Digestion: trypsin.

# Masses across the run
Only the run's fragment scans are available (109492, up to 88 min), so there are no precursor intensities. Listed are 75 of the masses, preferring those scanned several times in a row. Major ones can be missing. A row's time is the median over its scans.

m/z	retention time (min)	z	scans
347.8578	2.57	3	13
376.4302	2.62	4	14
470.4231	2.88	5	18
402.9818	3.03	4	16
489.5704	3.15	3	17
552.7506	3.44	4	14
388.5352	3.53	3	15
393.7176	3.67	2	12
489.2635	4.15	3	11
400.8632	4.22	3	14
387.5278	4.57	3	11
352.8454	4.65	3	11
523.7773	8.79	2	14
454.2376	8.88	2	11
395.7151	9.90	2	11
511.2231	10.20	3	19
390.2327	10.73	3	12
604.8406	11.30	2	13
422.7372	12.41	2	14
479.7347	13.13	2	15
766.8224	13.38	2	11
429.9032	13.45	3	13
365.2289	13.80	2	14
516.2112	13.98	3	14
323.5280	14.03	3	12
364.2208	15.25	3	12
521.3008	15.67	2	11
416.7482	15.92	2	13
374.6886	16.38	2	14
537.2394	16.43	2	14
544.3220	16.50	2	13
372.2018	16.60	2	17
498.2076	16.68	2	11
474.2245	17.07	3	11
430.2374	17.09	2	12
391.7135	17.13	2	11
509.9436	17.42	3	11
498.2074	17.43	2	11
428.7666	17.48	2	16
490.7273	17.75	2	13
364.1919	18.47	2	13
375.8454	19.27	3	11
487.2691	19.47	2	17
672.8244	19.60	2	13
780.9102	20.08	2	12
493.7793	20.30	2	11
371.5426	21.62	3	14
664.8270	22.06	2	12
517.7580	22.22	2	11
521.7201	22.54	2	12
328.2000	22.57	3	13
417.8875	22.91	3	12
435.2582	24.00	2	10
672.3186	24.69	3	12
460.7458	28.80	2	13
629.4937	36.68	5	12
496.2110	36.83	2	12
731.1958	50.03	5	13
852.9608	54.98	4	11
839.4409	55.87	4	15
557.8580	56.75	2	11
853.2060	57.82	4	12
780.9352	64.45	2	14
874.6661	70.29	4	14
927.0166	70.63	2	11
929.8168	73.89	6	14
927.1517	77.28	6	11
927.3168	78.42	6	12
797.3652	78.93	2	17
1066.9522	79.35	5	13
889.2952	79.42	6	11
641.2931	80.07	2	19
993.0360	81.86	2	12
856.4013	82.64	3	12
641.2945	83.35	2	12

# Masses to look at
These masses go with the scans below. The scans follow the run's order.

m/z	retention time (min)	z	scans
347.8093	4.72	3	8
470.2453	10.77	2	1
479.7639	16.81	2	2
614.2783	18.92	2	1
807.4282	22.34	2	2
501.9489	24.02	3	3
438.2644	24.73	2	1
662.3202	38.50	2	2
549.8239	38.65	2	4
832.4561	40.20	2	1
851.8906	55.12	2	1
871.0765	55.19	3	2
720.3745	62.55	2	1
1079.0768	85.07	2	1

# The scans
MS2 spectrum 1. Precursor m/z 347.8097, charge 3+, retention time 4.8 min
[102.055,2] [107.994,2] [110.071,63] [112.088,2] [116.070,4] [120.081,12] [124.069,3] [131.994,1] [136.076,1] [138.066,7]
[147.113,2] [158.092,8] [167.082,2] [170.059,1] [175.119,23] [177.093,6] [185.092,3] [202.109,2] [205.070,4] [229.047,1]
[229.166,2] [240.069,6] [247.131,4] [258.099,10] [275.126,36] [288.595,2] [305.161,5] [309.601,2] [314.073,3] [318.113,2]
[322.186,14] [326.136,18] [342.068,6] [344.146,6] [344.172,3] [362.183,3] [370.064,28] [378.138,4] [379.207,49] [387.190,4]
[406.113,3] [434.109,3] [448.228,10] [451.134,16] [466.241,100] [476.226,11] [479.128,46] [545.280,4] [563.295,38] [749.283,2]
Candidates:
* HHCHCNYK: high
Assignments: 110.071 [imm H], 136.076 [imm Y], 138.066 [b2²⁺], 147.113 [y1], 247.131 [a2], 258.099 [b4²⁺], 275.126 [b2], 309.601 [b5²⁺], 378.138 [b3]

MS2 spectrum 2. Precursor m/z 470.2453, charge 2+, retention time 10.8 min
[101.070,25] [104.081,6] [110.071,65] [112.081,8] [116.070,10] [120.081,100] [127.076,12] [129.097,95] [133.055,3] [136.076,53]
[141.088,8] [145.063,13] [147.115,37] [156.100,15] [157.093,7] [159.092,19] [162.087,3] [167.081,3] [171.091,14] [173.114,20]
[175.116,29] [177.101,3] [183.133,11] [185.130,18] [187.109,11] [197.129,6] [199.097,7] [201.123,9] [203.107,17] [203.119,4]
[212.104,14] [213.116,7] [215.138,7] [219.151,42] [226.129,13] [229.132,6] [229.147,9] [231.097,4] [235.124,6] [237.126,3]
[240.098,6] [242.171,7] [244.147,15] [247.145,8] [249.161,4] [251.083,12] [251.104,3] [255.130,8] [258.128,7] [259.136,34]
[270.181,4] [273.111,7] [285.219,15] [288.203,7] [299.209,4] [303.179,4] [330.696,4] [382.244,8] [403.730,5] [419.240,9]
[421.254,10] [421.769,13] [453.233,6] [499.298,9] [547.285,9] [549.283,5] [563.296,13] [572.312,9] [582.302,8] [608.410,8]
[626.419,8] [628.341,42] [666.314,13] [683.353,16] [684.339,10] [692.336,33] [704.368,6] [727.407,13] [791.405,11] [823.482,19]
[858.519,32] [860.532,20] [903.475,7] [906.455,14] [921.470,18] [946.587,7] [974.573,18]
Candidates:
* FVELM[Oxidation]QR isolated at M+1: moderate
Assignments: 101.070 [imm Q], 120.081 [imm F], 175.116 [y1], 219.151 [a2], 229.132 [b2-H2O], 247.145 [b2], 303.179 [y2], 499.298 [y4-CH4SO], 563.296 [y4], 628.341 [y5-CH4SO], 692.336 [y5], 727.407 [y6-CH4SO], 791.405 [y6]

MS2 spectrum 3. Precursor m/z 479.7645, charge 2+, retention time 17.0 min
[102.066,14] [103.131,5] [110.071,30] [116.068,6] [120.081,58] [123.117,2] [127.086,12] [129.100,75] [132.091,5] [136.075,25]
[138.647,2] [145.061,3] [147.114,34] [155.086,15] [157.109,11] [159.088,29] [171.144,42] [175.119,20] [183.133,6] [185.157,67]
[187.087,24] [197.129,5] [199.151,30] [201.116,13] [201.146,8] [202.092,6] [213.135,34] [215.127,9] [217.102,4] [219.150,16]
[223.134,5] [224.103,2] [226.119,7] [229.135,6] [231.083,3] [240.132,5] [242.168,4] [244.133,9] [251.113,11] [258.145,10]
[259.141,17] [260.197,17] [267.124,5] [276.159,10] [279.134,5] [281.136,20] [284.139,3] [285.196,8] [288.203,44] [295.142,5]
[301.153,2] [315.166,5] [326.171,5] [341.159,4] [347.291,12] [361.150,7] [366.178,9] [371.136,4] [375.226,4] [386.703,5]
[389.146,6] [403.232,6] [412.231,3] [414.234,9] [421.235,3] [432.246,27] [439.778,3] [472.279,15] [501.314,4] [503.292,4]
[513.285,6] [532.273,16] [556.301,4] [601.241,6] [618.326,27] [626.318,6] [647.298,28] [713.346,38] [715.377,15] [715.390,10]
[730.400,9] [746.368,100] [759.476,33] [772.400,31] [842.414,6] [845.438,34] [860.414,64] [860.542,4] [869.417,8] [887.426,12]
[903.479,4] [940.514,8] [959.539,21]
Candidates:
* IVVDEDLR: very high
Assignments: 157.109 [y1-H2O], 175.119 [y1], 288.203 [y2], 403.232 [y3], 532.273 [y4], 556.301 [b5], 647.298 [y5], 746.368 [y6], 845.438 [y7]

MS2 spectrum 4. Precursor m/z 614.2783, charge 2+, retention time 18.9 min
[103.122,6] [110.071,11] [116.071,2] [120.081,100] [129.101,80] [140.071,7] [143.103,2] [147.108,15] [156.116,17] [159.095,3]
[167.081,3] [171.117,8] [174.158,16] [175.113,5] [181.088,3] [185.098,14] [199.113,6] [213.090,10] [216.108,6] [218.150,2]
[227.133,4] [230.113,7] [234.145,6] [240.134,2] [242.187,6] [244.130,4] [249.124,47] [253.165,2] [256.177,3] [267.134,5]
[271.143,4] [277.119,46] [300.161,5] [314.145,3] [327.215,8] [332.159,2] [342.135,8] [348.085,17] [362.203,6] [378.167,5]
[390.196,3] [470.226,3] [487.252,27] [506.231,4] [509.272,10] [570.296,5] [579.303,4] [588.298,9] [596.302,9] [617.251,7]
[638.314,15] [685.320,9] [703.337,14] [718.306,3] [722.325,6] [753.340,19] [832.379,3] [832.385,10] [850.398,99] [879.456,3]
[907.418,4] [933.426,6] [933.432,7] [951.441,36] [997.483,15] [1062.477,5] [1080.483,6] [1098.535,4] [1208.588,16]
Candidates:
* FETPDEFQSK: very high
Assignments: 120.081 [imm F], 129.101 [y1-H2O], 234.145 [y2], 249.124 [a2], 277.119 [b2], 362.203 [y3], 378.167 [b3], 509.272 [y4], 638.314 [y5], 753.340 [y6], 832.385 [y7-H2O], 850.398 [y7], 933.432 [y8-H2O], 951.441 [y8], 1062.477 [y9-H2O], 1080.483 [y9]

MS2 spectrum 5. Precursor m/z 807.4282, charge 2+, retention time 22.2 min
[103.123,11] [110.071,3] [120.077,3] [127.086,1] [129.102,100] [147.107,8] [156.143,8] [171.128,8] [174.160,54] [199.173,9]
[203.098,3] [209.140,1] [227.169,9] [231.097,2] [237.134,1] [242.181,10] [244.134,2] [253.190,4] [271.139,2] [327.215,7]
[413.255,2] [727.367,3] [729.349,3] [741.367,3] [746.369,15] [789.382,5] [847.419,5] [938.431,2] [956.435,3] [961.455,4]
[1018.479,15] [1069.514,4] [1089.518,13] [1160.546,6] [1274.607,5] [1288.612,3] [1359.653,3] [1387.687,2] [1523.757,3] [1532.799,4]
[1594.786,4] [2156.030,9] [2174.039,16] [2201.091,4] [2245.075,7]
Candidates:
* LLLNAAGNTPSSDNVK: very high
Assignments: 129.102 [y1-H2O], 729.349 [y7-NH3], 746.369 [y7], 847.419 [y8], 961.455 [y9], 1018.479 [y10], 1089.518 [y11], 1160.546 [y12], 1274.607 [y13], 1387.687 [y14]

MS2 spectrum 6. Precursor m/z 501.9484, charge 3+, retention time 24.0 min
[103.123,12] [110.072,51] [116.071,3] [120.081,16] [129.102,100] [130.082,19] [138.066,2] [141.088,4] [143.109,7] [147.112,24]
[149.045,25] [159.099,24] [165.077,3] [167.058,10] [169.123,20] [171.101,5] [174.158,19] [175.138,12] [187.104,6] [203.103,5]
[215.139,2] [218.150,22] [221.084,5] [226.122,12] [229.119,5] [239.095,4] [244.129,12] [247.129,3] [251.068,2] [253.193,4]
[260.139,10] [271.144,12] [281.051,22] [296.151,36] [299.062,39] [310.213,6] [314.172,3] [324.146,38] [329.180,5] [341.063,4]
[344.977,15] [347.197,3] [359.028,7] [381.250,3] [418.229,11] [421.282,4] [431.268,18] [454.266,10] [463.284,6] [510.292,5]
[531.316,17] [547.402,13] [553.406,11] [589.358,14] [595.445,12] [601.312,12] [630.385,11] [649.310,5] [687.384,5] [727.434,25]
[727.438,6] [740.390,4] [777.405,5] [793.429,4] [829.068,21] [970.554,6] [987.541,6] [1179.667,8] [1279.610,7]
Candidates:
* HWPLDKPVIAEAK: very high
Assignments: 110.072 [imm H], 129.102 [y1-H2O], 147.112 [y1], 218.150 [y2], 296.151 [a2], 310.213 [int(PVI)], 314.172 [int(IAE)], 324.146 [b2], 329.180 [y3-H2O], 347.197 [y3], 381.250 [int(PVIA)], 418.229 [y4], 454.266 [int(PLDK)], 510.292 [int(PVIAE)], 531.316 [y5], 630.385 [y6], 649.310 [b5], 727.434 [y7], 777.405 [b6], 970.554 [y9]

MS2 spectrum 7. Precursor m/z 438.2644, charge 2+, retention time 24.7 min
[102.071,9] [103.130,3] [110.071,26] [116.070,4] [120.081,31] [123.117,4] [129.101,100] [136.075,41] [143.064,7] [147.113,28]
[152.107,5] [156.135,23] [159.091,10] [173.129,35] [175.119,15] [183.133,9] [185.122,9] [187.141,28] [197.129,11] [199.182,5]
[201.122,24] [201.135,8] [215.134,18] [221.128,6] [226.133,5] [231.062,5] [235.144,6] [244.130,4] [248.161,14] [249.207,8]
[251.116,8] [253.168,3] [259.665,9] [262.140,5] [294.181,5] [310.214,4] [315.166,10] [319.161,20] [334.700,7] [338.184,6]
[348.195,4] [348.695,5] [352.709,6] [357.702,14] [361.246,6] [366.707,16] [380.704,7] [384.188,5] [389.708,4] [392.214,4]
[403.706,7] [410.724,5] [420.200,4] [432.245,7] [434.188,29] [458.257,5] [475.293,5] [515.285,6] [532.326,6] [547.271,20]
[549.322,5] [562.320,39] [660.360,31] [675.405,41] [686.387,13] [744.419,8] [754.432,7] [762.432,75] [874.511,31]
Candidates:
* LSISNLTK: very high
Assignments: 129.101 [y1-H2O], 147.113 [y1], 173.129 [a2], 201.122 [b2], 248.161 [y2], 315.166 [int(ISN)], 361.246 [y3], 458.257 [y4-NH3], 475.293 [y4], 515.285 [b5], 562.320 [y5], 675.405 [y6], 744.419 [y7-H2O], 762.432 [y7]

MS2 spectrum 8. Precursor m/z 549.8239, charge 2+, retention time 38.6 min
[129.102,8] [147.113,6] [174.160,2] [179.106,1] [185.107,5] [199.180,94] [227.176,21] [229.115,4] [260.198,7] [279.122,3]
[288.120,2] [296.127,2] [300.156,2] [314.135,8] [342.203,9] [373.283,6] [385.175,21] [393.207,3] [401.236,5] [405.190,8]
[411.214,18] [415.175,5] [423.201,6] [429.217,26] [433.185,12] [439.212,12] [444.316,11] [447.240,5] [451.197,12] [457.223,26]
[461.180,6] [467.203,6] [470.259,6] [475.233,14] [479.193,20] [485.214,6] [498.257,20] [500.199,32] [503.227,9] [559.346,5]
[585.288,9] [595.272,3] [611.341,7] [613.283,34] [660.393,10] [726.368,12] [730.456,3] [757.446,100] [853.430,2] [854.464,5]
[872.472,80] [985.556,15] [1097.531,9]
Candidates:
* IIDPTDAIIK: very high
Assignments: 129.102 [y1-H2O], 147.113 [y1], 199.180 [a2], 227.176 [b2], 260.198 [y2], 288.120 [int(TDA)], 296.127 [int(DPT-H2O)], 300.156 [int(DAI)], 314.135 [int(DPT)], 342.203 [b3], 373.283 [y3], 385.175 [int(PTDA)], 444.316 [y4], 498.257 [int(PTDAI)], 559.346 [y5], 611.341 [int(PTDAII)], 660.393 [y6], 726.368 [b7], 757.446 [y7], 854.464 [y8-H2O], 872.472 [y8], 985.556 [y9]

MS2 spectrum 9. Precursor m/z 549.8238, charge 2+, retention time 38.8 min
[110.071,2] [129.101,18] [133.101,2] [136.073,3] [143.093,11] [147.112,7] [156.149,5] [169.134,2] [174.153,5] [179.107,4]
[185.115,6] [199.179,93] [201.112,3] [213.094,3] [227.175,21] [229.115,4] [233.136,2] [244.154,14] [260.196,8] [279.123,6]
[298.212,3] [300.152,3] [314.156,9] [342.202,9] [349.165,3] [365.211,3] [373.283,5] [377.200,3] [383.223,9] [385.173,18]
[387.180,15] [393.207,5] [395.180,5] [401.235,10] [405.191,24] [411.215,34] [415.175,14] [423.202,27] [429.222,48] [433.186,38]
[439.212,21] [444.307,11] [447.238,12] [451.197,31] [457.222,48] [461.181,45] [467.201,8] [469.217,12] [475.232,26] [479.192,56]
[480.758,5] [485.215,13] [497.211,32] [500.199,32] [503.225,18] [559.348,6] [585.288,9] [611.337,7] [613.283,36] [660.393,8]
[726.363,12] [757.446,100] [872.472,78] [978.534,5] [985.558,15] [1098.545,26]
Same precursor as scan 8 and at about the same time. Recurring here: scan 8's y1, y2, y3, y5, y6, y7, y8 and y9.
Candidates:
* IIDPTDAIIK: very high
Assignments: 129.101 [y1-H2O], 147.112 [y1], 199.179 [a2], 227.175 [b2], 260.196 [y2], 298.212 [int(AII)], 342.202 [b3], 373.283 [y3], 385.173 [int(PTDA)], 559.348 [y5], 611.337 [int(PTDAII)], 660.393 [y6], 726.363 [b7], 757.446 [y7], 872.472 [y8], 985.558 [y9]

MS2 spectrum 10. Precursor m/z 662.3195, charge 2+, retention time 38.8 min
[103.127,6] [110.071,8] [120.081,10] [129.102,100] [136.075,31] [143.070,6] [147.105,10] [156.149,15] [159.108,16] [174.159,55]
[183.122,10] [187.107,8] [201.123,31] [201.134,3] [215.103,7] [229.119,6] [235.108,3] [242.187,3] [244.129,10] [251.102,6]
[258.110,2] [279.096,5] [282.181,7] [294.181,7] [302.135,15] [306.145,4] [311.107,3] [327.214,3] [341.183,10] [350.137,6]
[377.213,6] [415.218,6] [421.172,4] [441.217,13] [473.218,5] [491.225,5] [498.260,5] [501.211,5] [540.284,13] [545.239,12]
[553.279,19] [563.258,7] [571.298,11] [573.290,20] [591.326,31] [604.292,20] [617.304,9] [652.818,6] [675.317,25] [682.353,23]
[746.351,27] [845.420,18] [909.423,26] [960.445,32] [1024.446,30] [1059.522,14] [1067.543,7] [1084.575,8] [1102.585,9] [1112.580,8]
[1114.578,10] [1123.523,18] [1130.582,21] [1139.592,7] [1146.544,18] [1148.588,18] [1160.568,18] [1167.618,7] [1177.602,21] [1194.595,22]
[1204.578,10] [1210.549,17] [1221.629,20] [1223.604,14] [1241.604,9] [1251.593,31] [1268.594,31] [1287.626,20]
Candidates:
* ISVDYAAYM[Oxidation]FK: very high
Assignments: 120.081 [imm F], 129.102 [y1-H2O], 136.075 [imm Y], 201.123 [b2], 282.181 [b3-H2O], 294.181 [y2], 302.135 [int(SVD)], 306.145 [int(YAA)], 350.137 [int(DYA)], 415.218 [b4], 421.172 [int(DYAA)], 441.217 [y3], 540.284 [y4-CH4SO], 604.292 [y4], 675.317 [y5], 682.353 [y6-CH4SO], 746.351 [y6], 845.420 [y7-CH4SO], 909.423 [y7], 960.445 [y8-CH4SO], 1024.446 [y8], 1059.522 [y9-CH4SO], 1123.523 [y9], 1146.544 [y10-CH4SO], 1210.549 [y10]

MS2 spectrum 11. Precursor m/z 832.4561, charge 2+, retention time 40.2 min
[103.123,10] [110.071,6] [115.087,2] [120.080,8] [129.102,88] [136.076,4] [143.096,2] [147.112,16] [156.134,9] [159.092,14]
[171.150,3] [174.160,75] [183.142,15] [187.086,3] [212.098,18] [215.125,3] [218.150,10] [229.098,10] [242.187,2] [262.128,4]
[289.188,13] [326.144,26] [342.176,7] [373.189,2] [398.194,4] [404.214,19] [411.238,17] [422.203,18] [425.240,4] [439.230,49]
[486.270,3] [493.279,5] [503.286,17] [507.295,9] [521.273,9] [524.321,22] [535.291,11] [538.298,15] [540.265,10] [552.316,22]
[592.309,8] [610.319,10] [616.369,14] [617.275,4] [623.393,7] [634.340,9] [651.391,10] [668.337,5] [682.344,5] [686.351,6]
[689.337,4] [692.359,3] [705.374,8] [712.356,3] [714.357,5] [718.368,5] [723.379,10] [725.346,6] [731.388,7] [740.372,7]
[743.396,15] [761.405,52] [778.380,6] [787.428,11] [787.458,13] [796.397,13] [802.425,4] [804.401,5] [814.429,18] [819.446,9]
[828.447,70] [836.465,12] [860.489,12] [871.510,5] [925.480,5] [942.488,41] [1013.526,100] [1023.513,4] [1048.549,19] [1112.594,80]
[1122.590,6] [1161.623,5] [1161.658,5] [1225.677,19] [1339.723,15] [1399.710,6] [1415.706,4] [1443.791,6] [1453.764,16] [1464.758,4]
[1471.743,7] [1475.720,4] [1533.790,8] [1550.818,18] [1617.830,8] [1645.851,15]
Candidates:
* LPNNLVANPDIVDAAK: very high
Assignments: 129.102 [y1-H2O], 147.112 [y1], 218.150 [y2], 289.188 [y3], 326.144 [int(PNN)], 342.176 [int(NNL)], 404.214 [y4], 411.238 [a4], 422.203 [b4-NH3], 425.240 [int(PDIV)], 439.230 [b4], 503.286 [y5], 524.321 [a5], 535.291 [b5-NH3], 538.298 [int(PNNLV)], 540.265 [int(PDIVD)], 552.316 [b5], 616.369 [y6], 651.391 [b6], 731.388 [y7], 819.446 [b8-NH3], 828.447 [y8], 836.465 [b8], 942.488 [y9], 1013.526 [y10], 1048.549 [b10], 1112.594 [y11], 1161.623 [b11], 1225.677 [y12], 1339.723 [y13], 1453.764 [y14], 1533.790 [y15-NH3], 1550.818 [y15]

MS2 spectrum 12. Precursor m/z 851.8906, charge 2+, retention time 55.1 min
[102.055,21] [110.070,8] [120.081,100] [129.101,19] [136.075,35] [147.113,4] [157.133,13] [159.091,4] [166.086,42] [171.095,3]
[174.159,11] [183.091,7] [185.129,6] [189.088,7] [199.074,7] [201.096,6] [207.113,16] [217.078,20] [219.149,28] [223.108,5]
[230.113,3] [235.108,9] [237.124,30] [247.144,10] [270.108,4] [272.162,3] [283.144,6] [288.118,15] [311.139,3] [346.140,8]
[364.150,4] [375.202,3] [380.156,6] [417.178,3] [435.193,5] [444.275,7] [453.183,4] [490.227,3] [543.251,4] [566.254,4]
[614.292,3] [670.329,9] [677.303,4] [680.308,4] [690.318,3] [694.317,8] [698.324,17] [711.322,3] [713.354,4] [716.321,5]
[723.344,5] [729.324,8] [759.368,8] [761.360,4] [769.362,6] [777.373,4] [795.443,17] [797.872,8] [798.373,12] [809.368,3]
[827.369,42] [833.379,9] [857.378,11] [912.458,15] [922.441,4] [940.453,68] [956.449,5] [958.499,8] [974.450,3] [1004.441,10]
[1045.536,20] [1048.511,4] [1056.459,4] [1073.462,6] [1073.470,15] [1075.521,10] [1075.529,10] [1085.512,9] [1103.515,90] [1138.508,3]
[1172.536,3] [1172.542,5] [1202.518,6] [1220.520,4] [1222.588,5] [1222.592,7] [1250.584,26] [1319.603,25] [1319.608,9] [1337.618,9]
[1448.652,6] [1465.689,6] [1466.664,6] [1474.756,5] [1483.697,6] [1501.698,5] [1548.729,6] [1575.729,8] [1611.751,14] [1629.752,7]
Candidates:
* FVQDAHELYFSEAF: very high
Assignments: 102.055 [imm E], 110.070 [imm H], 120.081 [imm F], 136.075 [imm Y], 166.086 [y1], 207.113 [int(FS-CO)], 219.149 [a2], 235.108 [int(FS)], 237.124 [y2], 247.144 [b2], 270.108 [int(SEA-H2O)], 283.144 [int(YF-CO)], 288.118 [int(SEA)], 311.139 [int(YF)], 346.140 [int(FSE-H2O)], 364.150 [int(FSE)], 375.202 [b3], 435.193 [y4-H2O], 490.227 [b4], 543.251 [b5-H2O], 670.329 [a6], 698.324 [b6], 827.369 [b7], 912.458 [a8], 922.441 [b8-H2O], 940.453 [b8], 1075.521 [a9], 1085.512 [b9-H2O], 1103.515 [b9], 1222.588 [a10], 1250.584 [b10], 1319.603 [b11-H2O], 1337.618 [b11], 1448.652 [b12-H2O], 1466.664 [b12]

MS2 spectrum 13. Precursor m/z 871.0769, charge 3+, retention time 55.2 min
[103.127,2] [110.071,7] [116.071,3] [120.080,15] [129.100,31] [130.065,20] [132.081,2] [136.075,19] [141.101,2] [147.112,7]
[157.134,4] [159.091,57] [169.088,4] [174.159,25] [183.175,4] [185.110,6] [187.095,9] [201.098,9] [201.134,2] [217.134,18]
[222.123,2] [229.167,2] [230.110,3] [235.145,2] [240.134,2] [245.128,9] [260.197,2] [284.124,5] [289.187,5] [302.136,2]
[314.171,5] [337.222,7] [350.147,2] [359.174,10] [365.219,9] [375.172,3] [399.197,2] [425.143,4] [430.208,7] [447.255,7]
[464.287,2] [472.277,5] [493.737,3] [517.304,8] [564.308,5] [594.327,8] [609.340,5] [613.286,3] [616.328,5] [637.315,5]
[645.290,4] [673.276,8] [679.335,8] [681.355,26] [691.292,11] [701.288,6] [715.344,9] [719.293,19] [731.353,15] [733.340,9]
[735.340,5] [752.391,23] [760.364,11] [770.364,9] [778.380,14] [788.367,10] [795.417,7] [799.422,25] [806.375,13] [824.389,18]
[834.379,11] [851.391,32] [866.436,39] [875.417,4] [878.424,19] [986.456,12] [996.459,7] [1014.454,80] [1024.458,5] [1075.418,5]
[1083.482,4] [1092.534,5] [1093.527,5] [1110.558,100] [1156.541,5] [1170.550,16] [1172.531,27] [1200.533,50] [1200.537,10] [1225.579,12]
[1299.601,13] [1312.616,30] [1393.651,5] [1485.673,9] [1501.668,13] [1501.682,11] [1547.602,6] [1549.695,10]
Candidates:
* AELIHDGDYWVSDPFNASFSAAAK: very high
Assignments: 110.071 [imm H], 120.080 [imm F], 136.075 [imm Y], 147.112 [y1], 159.091 [imm W], 217.134 [int(PF-CO)], 245.128 [int(PF)], 284.124 [int(VSD-H2O)], 289.187 [y3], 302.136 [int(VSD)], 314.171 [b3], 350.147 [int(YW)], 425.143 [int(HDGD)], 430.208 [int(PFNA)], 447.255 [y5], 564.308 [b5], 594.327 [y6], 679.335 [b6], 681.355 [y7], 752.391 [y8], 851.391 [b8], 866.436 [y9], 986.456 [a9], 1014.454 [b9], 1024.458 [y19²⁺], 1092.534 [y11-H2O], 1093.527 [y11-NH3], 1110.558 [y11], 1172.531 [a10], 1200.533 [b10], 1225.579 [y12], 1299.601 [b11], 1312.616 [y13], 1501.668 [b13]

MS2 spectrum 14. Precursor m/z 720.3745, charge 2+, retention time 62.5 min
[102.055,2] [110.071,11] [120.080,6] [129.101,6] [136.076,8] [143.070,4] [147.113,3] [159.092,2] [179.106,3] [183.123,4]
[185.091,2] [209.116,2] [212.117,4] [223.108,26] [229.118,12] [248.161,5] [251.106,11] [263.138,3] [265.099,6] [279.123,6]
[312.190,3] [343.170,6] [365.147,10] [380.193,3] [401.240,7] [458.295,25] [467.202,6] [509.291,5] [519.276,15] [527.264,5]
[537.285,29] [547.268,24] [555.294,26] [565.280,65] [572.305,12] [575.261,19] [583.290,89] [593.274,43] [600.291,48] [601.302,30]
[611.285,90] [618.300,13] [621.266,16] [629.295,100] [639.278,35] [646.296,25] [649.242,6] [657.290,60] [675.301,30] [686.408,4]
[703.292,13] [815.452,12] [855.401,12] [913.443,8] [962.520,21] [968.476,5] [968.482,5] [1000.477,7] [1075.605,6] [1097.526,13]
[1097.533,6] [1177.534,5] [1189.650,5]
Candidates:
* SYNLFEDLPLTK: high
Assignments: 102.055 [imm E], 120.080 [imm F], 129.101 [y1-H2O], 136.076 [imm Y], 147.113 [y1], 223.108 [a2], 248.161 [y2], 251.106 [b2], 365.147 [b3], 458.295 [y4], 686.408 [y6], 815.452 [y7], 962.520 [y8], 1075.605 [y9], 1189.650 [y10]

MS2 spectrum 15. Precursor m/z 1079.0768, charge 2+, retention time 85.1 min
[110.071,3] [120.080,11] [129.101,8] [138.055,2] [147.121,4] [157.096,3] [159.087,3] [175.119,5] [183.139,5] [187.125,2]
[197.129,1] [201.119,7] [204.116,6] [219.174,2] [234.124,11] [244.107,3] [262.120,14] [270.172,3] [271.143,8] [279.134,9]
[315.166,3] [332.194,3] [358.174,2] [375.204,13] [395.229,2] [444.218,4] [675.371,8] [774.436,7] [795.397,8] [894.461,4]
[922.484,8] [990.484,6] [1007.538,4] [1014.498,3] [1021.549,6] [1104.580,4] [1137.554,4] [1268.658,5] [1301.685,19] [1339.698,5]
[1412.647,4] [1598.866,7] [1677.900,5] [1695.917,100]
Candidates:
* NFLSPPSIGEEIVVTIEQGK: high
Assignments: 120.080 [imm F], 129.101 [y1-H2O], 234.124 [a2], 244.107 [b2-H2O], 262.120 [b2], 315.166 [y3-NH3], 332.194 [y3], 358.174 [b3-NH3], 375.204 [b3], 395.229 [int(LSPP)], 675.371 [y6], 774.436 [y7], 1301.685 [y12], 1598.866 [y15], 1677.900 [y16-H2O], 1695.917 [y16]

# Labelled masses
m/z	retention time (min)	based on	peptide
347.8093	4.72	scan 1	HHCHCNYK
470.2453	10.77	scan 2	FVELM[Oxidation]QR isolated at M+1 (uncertain)
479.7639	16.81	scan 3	IVVDEDLR
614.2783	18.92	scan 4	FETPDEFQSK
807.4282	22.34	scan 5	LLLNAAGNTPSSDNVK
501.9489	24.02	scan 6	HWPLDKPVIAEAK
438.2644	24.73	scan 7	LSISNLTK
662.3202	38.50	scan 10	ISVDYAAYM[Oxidation]FK
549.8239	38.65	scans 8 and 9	IIDPTDAIIK
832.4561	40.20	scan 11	LPNNLVANPDIVDAAK
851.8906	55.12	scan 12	FVQDAHELYFSEAF
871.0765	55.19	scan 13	AELIHDGDYWVSDPFNASFSAAAK
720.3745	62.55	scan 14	SYNLFEDLPLTK
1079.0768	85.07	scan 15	NFLSPPSIGEEIVVTIEQGK